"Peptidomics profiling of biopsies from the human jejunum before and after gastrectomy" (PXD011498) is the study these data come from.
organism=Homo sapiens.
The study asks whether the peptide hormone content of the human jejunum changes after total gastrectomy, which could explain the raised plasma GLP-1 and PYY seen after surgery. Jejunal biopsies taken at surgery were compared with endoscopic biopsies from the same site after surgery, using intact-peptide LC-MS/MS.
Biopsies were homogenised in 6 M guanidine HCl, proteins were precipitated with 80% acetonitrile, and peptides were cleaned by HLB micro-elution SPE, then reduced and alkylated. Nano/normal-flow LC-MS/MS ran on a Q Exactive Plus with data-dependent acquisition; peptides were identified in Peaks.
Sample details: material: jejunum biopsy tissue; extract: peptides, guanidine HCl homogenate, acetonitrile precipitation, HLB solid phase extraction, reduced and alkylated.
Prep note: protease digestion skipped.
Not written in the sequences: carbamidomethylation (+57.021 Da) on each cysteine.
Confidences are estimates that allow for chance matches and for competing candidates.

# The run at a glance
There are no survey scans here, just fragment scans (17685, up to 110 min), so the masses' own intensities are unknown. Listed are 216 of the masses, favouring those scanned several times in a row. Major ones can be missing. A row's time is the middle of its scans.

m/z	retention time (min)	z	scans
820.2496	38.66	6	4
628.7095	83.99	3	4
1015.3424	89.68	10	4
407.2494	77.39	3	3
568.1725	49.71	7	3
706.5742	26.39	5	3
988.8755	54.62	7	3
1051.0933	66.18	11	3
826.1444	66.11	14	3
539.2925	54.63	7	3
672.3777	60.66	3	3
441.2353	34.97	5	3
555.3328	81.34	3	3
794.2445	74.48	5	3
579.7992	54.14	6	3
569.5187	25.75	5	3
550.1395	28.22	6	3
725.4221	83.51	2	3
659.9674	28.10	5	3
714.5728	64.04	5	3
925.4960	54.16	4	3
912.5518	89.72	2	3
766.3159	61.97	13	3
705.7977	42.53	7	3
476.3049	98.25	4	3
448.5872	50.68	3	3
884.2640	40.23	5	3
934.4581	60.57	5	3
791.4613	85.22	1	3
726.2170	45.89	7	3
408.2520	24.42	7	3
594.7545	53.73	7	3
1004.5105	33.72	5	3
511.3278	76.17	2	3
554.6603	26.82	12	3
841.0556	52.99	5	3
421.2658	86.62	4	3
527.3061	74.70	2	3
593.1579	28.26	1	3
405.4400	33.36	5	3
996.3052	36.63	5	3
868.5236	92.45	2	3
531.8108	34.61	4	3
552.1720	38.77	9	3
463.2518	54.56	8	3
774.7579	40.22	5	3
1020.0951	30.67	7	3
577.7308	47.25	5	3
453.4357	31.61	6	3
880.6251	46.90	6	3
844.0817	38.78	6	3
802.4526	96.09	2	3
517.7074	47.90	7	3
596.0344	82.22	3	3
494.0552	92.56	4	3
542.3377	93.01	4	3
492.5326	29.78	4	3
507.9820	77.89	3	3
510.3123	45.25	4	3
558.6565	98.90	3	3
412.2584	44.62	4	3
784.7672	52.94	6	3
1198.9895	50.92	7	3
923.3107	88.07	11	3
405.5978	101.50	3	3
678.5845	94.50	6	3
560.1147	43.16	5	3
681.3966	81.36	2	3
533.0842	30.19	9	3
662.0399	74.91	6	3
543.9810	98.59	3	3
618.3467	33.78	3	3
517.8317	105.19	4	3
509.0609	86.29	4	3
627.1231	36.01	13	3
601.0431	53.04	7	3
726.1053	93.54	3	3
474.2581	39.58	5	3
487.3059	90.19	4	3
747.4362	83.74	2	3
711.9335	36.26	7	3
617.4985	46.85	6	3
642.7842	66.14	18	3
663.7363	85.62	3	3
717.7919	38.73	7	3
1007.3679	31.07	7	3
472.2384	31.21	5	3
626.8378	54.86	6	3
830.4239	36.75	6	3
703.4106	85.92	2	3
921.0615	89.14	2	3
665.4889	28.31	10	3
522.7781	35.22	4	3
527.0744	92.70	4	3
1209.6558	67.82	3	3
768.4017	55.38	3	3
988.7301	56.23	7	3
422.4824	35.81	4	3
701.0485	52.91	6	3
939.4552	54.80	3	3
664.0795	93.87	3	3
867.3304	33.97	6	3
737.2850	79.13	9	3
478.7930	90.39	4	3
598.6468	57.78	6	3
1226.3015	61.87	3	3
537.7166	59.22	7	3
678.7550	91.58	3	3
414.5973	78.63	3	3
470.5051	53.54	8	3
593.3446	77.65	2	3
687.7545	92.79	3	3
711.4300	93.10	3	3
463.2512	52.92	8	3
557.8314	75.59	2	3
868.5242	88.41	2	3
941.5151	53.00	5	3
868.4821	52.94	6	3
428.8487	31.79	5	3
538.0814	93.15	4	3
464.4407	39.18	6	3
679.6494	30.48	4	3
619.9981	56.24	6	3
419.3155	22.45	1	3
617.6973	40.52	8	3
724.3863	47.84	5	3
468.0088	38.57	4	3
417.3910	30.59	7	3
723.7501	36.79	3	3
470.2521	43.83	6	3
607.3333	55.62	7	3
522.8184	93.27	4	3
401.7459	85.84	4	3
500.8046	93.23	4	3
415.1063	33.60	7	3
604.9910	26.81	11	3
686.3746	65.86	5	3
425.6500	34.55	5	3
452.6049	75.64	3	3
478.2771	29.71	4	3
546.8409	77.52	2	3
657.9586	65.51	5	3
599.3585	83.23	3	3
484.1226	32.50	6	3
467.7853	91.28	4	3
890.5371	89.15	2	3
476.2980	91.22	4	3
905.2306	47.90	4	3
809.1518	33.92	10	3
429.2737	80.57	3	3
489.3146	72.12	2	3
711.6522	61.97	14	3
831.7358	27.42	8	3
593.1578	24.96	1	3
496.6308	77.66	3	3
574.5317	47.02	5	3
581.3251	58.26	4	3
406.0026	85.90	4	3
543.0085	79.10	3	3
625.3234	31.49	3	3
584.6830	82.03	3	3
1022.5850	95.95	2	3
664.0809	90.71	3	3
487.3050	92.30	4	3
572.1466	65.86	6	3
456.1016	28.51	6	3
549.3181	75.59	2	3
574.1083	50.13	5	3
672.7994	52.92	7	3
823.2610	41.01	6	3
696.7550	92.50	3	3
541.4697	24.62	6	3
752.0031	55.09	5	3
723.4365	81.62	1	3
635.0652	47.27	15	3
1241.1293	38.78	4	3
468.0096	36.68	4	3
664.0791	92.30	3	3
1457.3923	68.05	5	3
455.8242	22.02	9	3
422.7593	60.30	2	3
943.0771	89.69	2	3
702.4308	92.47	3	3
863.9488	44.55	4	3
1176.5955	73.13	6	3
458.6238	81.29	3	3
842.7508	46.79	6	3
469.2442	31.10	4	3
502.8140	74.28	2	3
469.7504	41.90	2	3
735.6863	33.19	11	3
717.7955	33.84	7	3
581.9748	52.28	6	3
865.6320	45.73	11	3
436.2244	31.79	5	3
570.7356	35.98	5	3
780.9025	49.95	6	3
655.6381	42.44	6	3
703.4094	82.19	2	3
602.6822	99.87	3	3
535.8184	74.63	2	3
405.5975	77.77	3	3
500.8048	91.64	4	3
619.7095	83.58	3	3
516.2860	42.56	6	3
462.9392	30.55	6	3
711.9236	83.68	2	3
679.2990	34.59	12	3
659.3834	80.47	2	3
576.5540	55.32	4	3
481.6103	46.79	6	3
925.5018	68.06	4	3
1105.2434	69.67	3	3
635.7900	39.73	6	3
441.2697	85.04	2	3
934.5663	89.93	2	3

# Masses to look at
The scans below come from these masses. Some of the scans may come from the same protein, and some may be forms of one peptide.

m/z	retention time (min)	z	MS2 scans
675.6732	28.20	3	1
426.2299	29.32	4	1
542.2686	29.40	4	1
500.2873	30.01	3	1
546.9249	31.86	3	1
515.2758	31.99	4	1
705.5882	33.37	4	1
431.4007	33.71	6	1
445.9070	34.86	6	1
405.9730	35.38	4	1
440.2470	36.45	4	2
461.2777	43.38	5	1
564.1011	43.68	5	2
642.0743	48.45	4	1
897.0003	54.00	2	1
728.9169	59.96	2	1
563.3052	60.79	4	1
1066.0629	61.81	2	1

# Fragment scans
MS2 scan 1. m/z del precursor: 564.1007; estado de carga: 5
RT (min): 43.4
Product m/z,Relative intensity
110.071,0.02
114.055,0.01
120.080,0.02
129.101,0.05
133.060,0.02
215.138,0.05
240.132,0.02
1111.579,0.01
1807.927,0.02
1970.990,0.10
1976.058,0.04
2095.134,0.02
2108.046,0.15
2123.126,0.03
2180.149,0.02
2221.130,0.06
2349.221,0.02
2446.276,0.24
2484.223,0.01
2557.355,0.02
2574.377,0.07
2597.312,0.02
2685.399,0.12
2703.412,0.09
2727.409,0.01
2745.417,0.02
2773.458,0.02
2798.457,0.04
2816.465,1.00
Candidates, best first:
1. [+42.0106]-AEKPKLHYFNARGRMESTRWLLA [90%]
Fragment ions: y15 (1807.927), y17 (2108.046), y18 (2221.130), y19 (2349.221), y20 (2446.276), y21 (2574.377), y22 (2703.412), b1 (114.055), b16 (1970.990), b22 (2727.409), y21-NH3 (2557.355), y22-H2O (2685.399), b20-NH3 (2484.223), b21-NH3 (2597.312), prec (2816.465), imm. H (110.071), imm. F (120.080)

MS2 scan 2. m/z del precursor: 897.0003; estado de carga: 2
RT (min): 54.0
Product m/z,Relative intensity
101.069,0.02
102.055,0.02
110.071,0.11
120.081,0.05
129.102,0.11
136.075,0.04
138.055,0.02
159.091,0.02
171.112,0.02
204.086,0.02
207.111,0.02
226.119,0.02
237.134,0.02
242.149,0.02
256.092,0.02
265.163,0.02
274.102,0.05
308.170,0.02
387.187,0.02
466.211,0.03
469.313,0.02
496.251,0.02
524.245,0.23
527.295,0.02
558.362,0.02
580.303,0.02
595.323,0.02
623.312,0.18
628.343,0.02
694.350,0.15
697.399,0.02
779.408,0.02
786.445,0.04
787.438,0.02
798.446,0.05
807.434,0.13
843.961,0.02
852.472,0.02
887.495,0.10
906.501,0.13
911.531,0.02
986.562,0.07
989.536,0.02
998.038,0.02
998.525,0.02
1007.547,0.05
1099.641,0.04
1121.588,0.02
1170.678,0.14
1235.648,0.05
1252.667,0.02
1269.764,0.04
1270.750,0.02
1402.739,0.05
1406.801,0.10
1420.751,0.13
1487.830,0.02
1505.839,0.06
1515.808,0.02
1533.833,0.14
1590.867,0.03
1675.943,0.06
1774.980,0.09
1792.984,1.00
Candidates, best first:
1. [+42.0106]-SSGIHVALVTGGNKGIGLA [99%]
Fragment ions: y6 (558.362), y9 (786.445), y10 (887.495), y11 (986.562), y12 (1099.641), y13 (1170.678), y14 (1269.764), y15 (1406.801), b3 (274.102), b4 (387.187), b5 (524.245), b6 (623.312), b7 (694.350), b8 (807.434), b9 (906.501), b10 (1007.547), b12 (1121.588), b13 (1235.648), b15 (1420.751), b16 (1533.833), b17 (1590.867), b18^2 (852.472), y3-H2O (242.149), b3-H2O (256.092), b10-H2O (989.536), b15-H2O (1402.739), b16-H2O (1515.808), b18-NH3^2 (843.961), a1 (102.055), a5 (496.251), a16 (1505.839), prec (1792.984), int GI (171.112), int HV (237.134), int GIH (308.170), imm. H (110.071)

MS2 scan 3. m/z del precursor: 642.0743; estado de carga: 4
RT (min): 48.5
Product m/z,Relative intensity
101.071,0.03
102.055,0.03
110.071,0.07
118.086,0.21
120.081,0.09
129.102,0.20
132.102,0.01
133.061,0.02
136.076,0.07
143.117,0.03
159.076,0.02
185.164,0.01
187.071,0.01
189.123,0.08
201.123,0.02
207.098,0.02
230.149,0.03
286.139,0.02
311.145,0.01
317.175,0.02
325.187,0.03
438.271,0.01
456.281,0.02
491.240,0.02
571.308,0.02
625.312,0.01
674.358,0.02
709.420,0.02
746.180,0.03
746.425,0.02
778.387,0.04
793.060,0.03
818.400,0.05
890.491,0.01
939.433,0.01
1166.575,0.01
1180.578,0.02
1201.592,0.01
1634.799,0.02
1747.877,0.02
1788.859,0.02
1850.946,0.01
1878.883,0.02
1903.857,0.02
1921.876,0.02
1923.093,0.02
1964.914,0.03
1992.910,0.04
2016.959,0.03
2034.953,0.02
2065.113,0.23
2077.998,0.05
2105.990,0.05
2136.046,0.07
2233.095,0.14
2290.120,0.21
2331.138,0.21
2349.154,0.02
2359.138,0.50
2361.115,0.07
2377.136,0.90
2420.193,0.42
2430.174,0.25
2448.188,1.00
Candidates, best first:
1. [+42.0106]-ATKIDKEACRAAYNLVRDDGSAV [90%]
Fragment ions: y1 (118.086), y2 (189.123), y8 (818.400), b4 (456.281), b5 (571.308), b14 (1634.799), b15 (1747.877), b19 (2233.095), b20 (2290.120), b21 (2377.136), b21^3 (793.060), b22 (2448.188), b3-H2O (325.187), b4-H2O (438.271), b21-H2O (2359.138), b21-NH3^2 (1180.578), b22-H2O (2430.174), a21 (2349.154), a22 (2420.193), int SA (159.076), int TK (230.149), imm. E (102.055), imm. Y (136.076)

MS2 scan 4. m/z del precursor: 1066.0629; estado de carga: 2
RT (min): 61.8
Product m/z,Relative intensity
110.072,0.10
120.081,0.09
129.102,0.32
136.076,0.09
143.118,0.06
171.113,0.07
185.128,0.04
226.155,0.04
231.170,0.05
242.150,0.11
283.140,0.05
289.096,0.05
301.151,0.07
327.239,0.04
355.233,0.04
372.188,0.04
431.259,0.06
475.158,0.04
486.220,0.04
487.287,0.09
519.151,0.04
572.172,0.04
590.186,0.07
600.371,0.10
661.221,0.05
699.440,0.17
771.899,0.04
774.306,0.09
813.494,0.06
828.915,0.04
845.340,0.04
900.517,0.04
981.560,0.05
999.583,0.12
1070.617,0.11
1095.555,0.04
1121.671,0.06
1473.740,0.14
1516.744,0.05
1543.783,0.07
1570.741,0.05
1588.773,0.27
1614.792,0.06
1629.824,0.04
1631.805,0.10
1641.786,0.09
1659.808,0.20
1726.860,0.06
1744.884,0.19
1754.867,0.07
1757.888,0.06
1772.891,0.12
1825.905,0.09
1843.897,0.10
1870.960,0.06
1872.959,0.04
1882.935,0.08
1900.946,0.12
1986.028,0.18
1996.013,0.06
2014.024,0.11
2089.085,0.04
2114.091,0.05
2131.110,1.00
Candidates, best first:
1. [+42.0106]-TSKKLVNSVAGCADDALAGLV [90%]
Fragment ions: y2 (231.170), b4 (487.287), b5 (600.371), b6 (699.440), b7 (813.494), b8 (900.517), b9 (999.583), b10 (1070.617), b14 (1473.740), b15 (1588.773), b16 (1659.808), b17 (1772.891), b18 (1843.897), b19 (1900.946), b20 (2014.024), b9-H2O (981.560), b15-H2O (1570.741), b16-H2O (1641.786), b17-H2O (1754.867), b18-H2O (1825.905), b19-H2O (1882.935), b20-H2O (1996.013), a16 (1631.805), a17 (1744.884), a19 (1872.959), a20 (1986.028), prec (2131.110), int LAG (242.150), int VNS-H2O (283.140), int AGC (289.096), int VNS (301.151), int LAGL (355.233), int NSVA (372.188)

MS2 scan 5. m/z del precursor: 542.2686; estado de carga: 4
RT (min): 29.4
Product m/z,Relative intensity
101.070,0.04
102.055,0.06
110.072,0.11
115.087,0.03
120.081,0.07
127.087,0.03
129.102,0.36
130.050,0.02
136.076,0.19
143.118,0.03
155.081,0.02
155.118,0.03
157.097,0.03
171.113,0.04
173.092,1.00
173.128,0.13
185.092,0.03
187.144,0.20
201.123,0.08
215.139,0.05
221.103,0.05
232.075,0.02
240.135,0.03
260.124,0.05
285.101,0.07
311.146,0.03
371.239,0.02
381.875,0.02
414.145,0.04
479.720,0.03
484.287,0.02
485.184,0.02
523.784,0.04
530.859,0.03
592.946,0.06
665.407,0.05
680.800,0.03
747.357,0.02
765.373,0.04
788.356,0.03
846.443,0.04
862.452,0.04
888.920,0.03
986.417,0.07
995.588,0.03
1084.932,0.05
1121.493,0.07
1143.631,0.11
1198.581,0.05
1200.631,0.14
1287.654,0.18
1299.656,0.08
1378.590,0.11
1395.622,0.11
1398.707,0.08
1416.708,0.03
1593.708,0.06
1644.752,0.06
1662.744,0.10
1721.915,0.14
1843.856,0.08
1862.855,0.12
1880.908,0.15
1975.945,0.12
Candidates, best first:
1. M[+15.9949]HEALHNHYTQKSLSLSPG [90%]
Fragment ions: y2 (173.092), y3 (260.124), b2 (285.101), b3 (414.145), b4 (485.184), b8 (986.417), b11 (1378.590), b13 (1593.708), y2-H2O (155.081), y12-H2O (1299.656), b2-CH4SO (221.103), b11-H2O^2 (680.800), b13-H2O^2 (788.356), b15-NH3^2 (888.920), b17-H2O (1975.945), imm. Q (101.070), imm. E (102.055), imm. H (110.072), imm. Y (136.076)

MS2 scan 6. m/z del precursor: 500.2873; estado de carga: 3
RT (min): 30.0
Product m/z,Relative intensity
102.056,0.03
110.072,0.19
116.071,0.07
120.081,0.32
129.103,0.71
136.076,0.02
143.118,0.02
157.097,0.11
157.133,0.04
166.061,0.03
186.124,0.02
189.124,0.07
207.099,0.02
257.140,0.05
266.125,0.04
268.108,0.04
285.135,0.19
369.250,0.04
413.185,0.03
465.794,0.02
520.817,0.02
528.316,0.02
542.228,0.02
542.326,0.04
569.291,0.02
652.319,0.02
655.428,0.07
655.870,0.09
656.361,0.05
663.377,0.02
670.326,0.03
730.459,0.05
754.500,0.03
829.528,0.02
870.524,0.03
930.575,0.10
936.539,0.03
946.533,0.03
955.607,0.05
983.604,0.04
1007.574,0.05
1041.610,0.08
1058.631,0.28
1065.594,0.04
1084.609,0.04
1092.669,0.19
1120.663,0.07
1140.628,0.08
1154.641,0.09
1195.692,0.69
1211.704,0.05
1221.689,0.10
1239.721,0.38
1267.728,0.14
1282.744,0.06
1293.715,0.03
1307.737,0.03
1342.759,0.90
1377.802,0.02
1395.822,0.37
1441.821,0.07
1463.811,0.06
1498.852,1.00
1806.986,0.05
Candidates, best first:
1. GVFHQTVSRKVALG [99%]
Fragment ions: y2 (189.124), y7 (730.459), y8 (829.528), y9 (930.575), y9^2 (465.794), y10 (1058.631), y11 (1195.692), y12 (1342.759), y13 (1441.821), b2 (157.097), b6 (670.326), b10 (1140.628), b12^2 (655.870), y10-NH3 (1041.610), y10-H2O^2 (520.817), y12-NH3^2 (663.377), b6-H2O (652.319), b11-H2O (1221.689), b12-NH3 (1293.715), a2 (129.103), prec (1498.852), int FH-CO (257.140), int HQ (266.125), int FH (285.135), imm. H (110.072), imm. F (120.081)

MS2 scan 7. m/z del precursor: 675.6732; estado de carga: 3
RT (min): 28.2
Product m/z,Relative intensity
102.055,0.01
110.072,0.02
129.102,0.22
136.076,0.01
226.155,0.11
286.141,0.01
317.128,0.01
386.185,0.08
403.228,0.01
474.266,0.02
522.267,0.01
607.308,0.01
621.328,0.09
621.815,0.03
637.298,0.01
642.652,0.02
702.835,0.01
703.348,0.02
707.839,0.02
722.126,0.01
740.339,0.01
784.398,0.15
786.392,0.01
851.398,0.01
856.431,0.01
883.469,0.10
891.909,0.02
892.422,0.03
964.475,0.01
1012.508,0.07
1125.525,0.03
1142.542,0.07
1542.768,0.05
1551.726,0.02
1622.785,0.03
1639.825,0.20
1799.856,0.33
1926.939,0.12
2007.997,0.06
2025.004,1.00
Candidates, best first:
1. PKCPKCNKEVYFAERV [99%]
Fragment ions: y3 (403.228), y4 (474.266), y5 (621.328), y6 (784.398), y7 (883.469), y8 (1012.508), y11^2 (707.839), y12 (1542.768), y13 (1639.825), y14 (1799.856), y15^2 (964.475), b2 (226.155), b3 (386.185), b9 (1142.542), b11^2 (702.835), b12 (1551.726), b13 (1622.785), y14-NH3^2 (891.909), b9-NH3 (1125.525), prec (2025.004), imm. E (102.055), imm. Y (136.076)

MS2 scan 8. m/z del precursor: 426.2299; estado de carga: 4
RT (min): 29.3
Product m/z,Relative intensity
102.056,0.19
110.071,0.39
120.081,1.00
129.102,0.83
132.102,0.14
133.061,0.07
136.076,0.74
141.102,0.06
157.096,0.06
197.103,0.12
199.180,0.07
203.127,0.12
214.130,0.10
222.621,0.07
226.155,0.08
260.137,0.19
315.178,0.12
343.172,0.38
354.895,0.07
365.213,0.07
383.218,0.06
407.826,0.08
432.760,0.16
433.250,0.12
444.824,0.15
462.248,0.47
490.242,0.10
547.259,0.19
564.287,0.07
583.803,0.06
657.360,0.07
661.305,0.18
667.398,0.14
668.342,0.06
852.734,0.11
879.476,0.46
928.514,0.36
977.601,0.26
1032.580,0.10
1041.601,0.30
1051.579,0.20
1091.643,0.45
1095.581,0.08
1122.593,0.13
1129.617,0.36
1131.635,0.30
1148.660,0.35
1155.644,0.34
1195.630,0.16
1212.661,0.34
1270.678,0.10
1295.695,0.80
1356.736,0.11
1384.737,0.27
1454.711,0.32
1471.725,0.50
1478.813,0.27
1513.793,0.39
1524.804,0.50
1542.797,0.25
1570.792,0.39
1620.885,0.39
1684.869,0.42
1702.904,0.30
Candidates, best first:
1. GREFGNLTRM[+15.9949]RHVI [98%]
Fragment ions: y1 (132.102), y7 (928.514), y8 (1041.601), y9 (1155.644), y10 (1212.661), b2 (214.130), b3 (343.172), b4 (490.242), b5 (547.259), b6 (661.305), b12 (1471.725), b13 (1570.792), y8-CH4SO (977.601), y9-CH4SO (1091.643), y10-CH4SO (1148.660), y10-NH3 (1195.630), b2-NH3 (197.103), b11-CH4SO (1270.678), b12-NH3 (1454.711), a3 (315.178), a4 (462.248), a13 (1542.797), imm. E (102.056), imm. H (110.071), imm. F (120.081)

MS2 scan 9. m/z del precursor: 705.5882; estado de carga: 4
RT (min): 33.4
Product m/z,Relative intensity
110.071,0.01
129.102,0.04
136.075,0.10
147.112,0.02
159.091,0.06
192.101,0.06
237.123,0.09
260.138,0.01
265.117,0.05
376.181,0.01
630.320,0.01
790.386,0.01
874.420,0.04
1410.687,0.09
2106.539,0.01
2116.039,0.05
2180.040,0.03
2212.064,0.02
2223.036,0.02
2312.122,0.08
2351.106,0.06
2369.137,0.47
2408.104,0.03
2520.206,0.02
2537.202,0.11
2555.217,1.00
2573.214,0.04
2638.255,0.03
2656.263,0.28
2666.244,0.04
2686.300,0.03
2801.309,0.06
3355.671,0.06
Candidates, best first:
1. YTWGTEEFERSKRKNPAAYENDK [90%]
Fragment ions: y1 (147.112), y3 (376.181), y19 (2312.122), y20 (2369.137), y20^3 (790.386), y21 (2555.217), y22 (2656.263), b2 (265.117), y1-H2O (129.102), y21-H2O (2537.202), y22-H2O (2638.255), a2 (237.123), imm. Y (136.075), imm. W (159.091)

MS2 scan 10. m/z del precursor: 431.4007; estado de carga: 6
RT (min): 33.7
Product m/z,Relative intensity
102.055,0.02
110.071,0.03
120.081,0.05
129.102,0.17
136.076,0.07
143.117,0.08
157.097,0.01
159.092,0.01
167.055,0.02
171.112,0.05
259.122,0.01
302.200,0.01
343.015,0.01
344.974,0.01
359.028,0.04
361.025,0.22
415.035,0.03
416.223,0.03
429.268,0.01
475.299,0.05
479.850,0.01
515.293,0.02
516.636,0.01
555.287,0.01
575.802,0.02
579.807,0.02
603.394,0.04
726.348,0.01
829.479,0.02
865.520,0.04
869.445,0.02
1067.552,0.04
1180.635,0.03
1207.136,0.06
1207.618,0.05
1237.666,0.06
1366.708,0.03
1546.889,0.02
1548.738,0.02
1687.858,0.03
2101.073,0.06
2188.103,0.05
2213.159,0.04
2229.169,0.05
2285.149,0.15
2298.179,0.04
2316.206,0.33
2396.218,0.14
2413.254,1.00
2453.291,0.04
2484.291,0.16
Candidates, best first:
1. VAPSKAREYSKEGWEYVKARTK [99%]
Fragment ions: y4 (475.299), y5 (603.394), y5^2 (302.200), y7 (865.520), y9 (1180.635), y10 (1237.666), y11 (1366.708), y17 (2101.073), y18 (2229.169), y19 (2316.206), y20 (2413.254), y20^2 (1207.136), y21 (2484.291), b2 (171.112), y1-H2O (129.102), y19-H2O (2298.179), y20-NH3 (2396.218), a2 (143.117), imm. E (102.055), imm. Y (136.076), imm. W (159.092)

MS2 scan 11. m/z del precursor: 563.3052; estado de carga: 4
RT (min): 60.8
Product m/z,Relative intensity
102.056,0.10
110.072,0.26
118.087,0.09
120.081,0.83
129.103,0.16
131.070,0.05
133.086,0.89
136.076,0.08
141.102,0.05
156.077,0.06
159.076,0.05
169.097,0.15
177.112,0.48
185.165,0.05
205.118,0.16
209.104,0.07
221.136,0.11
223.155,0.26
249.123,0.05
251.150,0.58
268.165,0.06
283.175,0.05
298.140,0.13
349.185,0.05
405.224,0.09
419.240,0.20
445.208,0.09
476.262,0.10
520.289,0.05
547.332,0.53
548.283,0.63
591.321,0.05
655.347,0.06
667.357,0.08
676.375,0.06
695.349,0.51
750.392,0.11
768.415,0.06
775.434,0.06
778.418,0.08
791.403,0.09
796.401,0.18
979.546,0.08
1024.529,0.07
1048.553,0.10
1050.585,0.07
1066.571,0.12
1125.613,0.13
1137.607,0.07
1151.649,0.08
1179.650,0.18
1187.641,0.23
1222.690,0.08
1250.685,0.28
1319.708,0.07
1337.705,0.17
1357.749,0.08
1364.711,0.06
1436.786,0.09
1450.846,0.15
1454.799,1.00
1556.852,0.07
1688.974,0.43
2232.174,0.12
Candidates, best first:
1. HLPAEFTPAVHASLDKFLASV [99%]
Fragment ions: y1 (118.087), y2 (205.118), y9 (979.546), y10 (1050.585), y11 (1187.641), y13 (1357.749), y14 (1454.799), y19^3 (667.357), b2 (251.150), b4 (419.240), b5 (548.283), b6 (695.349), b7 (796.401), y14-H2O (1436.786), y20-NH3^2 (1048.553), a2 (223.155), a5 (520.289), int PA-CO (141.102), int AS (159.076), int PA (169.097), int HA (209.104), int FT (249.123), int PAV (268.165), int PAE (298.140), int PAVH (405.224), int PAEF (445.208), int PAVHA (476.262), imm. E (102.056), imm. H (110.072), imm. F (120.081)

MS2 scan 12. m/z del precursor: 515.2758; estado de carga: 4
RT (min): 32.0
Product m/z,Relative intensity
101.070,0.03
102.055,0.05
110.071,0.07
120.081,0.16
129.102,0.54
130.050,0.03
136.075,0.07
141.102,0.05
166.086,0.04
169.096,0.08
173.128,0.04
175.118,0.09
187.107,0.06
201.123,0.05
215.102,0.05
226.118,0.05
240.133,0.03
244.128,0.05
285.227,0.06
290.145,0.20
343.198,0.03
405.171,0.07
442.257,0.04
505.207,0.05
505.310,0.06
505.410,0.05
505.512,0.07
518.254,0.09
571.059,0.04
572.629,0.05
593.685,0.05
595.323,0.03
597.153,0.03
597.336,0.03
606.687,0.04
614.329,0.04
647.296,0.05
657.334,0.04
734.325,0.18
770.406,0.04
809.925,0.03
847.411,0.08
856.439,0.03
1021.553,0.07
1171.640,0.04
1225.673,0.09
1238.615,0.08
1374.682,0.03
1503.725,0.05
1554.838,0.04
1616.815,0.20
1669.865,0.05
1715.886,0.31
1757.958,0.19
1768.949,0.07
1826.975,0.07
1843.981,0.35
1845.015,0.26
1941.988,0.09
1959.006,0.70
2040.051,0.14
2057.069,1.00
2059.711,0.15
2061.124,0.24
Candidates, best first:
1. VDKVLERDQKLSELDDR [99%]
Fragment ions: y1 (175.118), y2 (290.145), y3 (405.171), y4 (518.254), y5 (647.296), y6 (734.325), y7 (847.411), y11 (1374.682), y12 (1503.725), y13 (1616.815), y14 (1715.886), y14^3 (572.629), y15 (1843.981), y16 (1959.006), b2 (215.102), b3 (343.198), b15 (1768.949), y16-NH3 (1941.988), b10-H2O^2 (597.336), a2 (187.107), int LS-CO (173.128), int LS (201.123), int DK (244.128), imm. Q (101.070), imm. E (102.055)

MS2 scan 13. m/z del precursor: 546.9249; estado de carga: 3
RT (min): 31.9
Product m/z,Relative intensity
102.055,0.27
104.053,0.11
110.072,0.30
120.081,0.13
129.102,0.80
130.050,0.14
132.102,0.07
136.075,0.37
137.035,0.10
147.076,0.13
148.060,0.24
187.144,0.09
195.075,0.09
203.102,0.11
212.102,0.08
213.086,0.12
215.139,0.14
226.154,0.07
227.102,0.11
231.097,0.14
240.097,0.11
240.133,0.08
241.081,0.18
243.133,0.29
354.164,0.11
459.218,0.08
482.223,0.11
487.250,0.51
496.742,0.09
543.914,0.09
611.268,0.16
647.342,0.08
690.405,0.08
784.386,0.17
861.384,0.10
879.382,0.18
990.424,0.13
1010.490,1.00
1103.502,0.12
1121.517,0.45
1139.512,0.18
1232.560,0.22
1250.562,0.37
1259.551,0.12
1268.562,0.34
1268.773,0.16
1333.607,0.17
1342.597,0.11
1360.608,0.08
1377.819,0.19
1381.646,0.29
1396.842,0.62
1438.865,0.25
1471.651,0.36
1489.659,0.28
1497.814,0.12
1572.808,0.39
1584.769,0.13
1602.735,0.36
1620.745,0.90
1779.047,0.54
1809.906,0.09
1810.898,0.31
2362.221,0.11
Candidates, best first:
1. QELEEPEERHTEL [99%]
Fragment ions: y1 (132.102), y6 (784.386), y8 (1010.490), y9 (1139.512), y10 (1268.562), y11 (1381.646), y2-H2O (243.133), y8-H2O^2 (496.742), y9-H2O (1121.517), y10-H2O (1250.562), b2-H2O (240.097), b2-NH3 (241.081), b3-NH3 (354.164), b4-H2O (482.223), b5-H2O (611.268), b10-H2O (1259.551), b11-H2O (1360.608), b12-H2O (1489.659), imm. E (102.055), imm. H (110.072)

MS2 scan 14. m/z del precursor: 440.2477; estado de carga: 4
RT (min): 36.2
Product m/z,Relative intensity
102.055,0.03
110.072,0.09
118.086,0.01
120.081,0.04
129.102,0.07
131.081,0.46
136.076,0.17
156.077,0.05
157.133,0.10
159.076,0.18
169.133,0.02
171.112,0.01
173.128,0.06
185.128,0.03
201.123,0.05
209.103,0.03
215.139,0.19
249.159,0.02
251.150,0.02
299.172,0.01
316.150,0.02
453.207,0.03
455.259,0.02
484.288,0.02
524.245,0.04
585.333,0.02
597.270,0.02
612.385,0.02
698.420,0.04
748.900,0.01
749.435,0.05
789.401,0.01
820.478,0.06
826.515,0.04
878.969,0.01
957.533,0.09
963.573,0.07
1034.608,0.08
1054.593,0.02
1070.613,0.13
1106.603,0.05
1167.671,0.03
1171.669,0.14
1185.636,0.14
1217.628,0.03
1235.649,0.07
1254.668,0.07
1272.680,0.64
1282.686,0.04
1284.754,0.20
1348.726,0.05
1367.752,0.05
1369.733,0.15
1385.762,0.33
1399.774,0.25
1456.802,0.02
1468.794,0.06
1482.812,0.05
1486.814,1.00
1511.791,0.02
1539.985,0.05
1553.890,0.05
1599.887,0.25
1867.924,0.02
Candidates, best first:
1. SALSDLHAHKLRVDPV [99%]
Fragment ions: y1 (118.086), y2 (215.139), y5 (585.333), y6 (698.420), y7 (826.515), y8 (963.573), y9 (1034.608), y10 (1171.669), y11 (1284.754), y12 (1399.774), y13 (1486.814), y14 (1599.887), b2 (159.076), y13-H2O (1468.794), a2 (131.081), int AL-CO (157.133), int LS-CO (173.128), int AL (185.128), int LS (201.123), int HA (209.103), int LH (251.150), int LSD (316.150), int SDLH (453.207), int LRVD (484.288), imm. H (110.072)

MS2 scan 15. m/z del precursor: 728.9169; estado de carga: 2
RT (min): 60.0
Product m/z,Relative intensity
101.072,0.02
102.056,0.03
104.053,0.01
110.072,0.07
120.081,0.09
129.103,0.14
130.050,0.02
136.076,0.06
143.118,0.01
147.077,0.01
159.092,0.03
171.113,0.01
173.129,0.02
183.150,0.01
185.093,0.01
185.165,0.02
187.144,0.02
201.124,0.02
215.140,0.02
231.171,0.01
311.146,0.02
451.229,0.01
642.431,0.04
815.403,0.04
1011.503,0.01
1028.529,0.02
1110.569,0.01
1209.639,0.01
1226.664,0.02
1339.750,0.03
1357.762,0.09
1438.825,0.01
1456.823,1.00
Candidates, best first:
1. [+42.0106]-GSPLRFDGRVVLV [90%]
Fragment ions: y2 (231.171), y6 (642.431), b7 (815.403), b9 (1028.529), b11 (1226.664), b12 (1339.750), b9-NH3 (1011.503), b10-NH3 (1110.569), b11-NH3 (1209.639), prec (1456.823), imm. F (120.081)

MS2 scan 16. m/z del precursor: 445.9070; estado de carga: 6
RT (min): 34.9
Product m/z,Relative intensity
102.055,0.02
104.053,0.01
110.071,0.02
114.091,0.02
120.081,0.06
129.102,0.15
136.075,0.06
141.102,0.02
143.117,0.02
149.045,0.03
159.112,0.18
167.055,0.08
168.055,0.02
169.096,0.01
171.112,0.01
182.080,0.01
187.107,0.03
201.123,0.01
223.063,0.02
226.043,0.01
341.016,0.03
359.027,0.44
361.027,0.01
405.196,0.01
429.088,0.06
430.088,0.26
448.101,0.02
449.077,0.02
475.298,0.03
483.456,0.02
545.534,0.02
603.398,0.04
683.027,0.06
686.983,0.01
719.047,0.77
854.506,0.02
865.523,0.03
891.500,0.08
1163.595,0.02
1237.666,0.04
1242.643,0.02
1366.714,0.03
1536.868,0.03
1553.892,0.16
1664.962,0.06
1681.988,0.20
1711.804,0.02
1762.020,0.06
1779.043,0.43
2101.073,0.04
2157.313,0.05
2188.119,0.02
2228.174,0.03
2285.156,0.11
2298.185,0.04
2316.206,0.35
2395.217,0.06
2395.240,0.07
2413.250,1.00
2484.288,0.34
Compared with scan 10, this peptide measures about 87.04 Da heavier. Shared peaks include that scan's y5, y7, y10, y11, y17, y19, y20 and y21.
Candidates, best first:
1. SVAPSKAREYSKEGWEYVKARTK [90%]
Fragment ions: y4 (475.298), y5 (603.398), y7 (865.523), y10 (1237.666), y11 (1366.714), y17 (2101.073), y19 (2316.206), y20 (2413.250), y21 (2484.288), y21^2 (1242.643), b2 (187.107), y1-H2O (129.102), y19-H2O (2298.185), y20-H2O (2395.240), b2-H2O (169.096), a2 (159.112), imm. E (102.055), imm. Y (136.075)

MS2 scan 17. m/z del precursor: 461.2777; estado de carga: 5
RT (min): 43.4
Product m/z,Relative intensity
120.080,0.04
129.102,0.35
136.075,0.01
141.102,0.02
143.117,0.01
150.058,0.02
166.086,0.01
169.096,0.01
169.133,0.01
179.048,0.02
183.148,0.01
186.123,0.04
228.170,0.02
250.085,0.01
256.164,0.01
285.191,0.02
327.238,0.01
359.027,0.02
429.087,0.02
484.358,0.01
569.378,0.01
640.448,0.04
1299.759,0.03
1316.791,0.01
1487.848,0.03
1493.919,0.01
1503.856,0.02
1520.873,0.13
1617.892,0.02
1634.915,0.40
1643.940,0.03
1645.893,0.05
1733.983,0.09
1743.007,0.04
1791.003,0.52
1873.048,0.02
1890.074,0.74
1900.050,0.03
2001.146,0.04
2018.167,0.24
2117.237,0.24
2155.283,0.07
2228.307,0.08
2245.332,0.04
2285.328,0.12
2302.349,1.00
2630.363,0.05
Candidates, best first:
1. GKVKVGVNGFGRIGRLVTRAAF [90%]
Fragment ions: y1 (166.086), y12 (1316.791), y14 (1520.873), y15 (1634.915), y16 (1733.983), y17 (1791.003), y18 (1890.074), y19 (2018.167), y20 (2117.237), y21 (2245.332), b2 (186.123), b3 (285.191), b6 (569.378), y12-NH3 (1299.759), y14-NH3 (1503.856), y15-NH3 (1617.892), y18-NH3 (1873.048), y19-NH3 (2001.146), y21-NH3 (2228.307), b2-NH3 (169.096), prec (2302.349), int KV (228.170), int VGV (256.164), int VKV (327.238), imm. F (120.080)

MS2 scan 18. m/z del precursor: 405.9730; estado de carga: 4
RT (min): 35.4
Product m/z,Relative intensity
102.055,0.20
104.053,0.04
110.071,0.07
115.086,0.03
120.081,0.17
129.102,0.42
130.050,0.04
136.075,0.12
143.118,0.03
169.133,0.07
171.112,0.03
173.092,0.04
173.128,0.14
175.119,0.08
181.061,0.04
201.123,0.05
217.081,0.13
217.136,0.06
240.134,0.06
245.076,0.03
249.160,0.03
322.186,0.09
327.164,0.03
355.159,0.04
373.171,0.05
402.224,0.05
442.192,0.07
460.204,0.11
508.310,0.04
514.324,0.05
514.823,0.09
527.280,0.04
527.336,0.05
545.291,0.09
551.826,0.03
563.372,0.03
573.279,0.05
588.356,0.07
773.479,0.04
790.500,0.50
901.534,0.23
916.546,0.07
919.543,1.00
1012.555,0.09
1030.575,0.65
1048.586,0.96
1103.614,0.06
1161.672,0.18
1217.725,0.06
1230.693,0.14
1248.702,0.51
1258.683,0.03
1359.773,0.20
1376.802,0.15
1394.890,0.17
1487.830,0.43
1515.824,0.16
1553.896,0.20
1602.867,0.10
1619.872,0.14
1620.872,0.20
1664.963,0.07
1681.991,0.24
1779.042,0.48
Candidates, best first:
1. DEKSLEEARKIFR [99%]
Fragment ions: y1 (175.119), y2 (322.186), y6 (790.500), y7 (919.543), y8 (1048.586), y9 (1161.672), y10 (1248.702), y11 (1376.802), b2 (245.076), b3 (373.171), b4 (460.204), b5 (573.279), y6-NH3 (773.479), y7-H2O (901.534), y8-H2O (1030.575), y10-H2O (1230.693), y11-NH3 (1359.773), y12-H2O (1487.830), b3-H2O (355.159), b4-H2O (442.192), a2 (217.081), a5 (545.291), prec (1620.872), int SL-CO (173.128), int SL (201.123), imm. E (102.055), imm. F (120.081)

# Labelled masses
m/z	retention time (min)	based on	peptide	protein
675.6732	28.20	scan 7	PKCPKCNKEVYFAERV	CRIP1
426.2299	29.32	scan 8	GREFGNLTRM[+15.9949]RHVI	UQCRQ
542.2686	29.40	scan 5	M[+15.9949]HEALHNHYTQKSLSLSPG	Immunoglobulin gamma-1 heavy chain (P0DOX5)
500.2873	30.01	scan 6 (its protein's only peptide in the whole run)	GVFHQTVSRKVALG	COL6A1 (rests on one peptide)
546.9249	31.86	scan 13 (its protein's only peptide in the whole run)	QELEEPEERHTEL	CES2 (rests on one peptide)
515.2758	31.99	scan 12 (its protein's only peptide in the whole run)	VDKVLERDQKLSELDDR	VAMP1 (or a close relative) (rests on one peptide)
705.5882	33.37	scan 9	YTWGTEEFERSKRKNPAAYENDK	UQCRQ
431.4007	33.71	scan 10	VAPSKAREYSKEGWEYVKARTK	MICOS13
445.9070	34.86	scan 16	SVAPSKAREYSKEGWEYVKARTK	MICOS13
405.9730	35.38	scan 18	DEKSLEEARKIFR	GSTA1 (or a close relative)
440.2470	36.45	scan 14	SALSDLHAHKLRVDPV	HBA1 (or a close relative)
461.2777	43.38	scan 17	GKVKVGVNGFGRIGRLVTRAAF	GAPDH
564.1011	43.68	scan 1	[+42.0106]-AEKPKLHYFNARGRMESTRWLLA	GSTA1
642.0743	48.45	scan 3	[+42.0106]-ATKIDKEACRAAYNLVRDDGSAV	COTL1
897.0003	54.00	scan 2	[+42.0106]-SSGIHVALVTGGNKGIGLA	CBR1
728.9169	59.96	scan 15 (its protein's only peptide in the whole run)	[+42.0106]-GSPLRFDGRVVLV	HSD17B4 (rests on one peptide)
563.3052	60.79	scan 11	HLPAEFTPAVHASLDKFLASV	HBA1 (or a close relative)
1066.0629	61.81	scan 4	[+42.0106]-TSKKLVNSVAGCADDALAGLV	TKFC

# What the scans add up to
- Scans 1 and 18: 2 peptides of Glutathione S-transferase A1 (GSTA1, P08263). These scans cover residues 2-24 and 209-221 of its 222 residues. 1 of the peptides could also come from a close relative.
- Scans 8 and 9: 2 peptides of Cytochrome b-c1 complex subunit 8 (UQCRQ, O14949). These scans cover residues 2-15 and 60-82 of its 82 residues.
- Scans 10 and 16: 2 peptides of MICOS complex subunit MIC13 (MICOS13, Q5XKP0). These scans cover residues 96-118 of its 118 residues.
- Scans 11 and 14: 2 peptides of Hemoglobin subunit alpha (HBA1, P69905). These scans cover residues 82-97 and 113-133 of its 142 residues.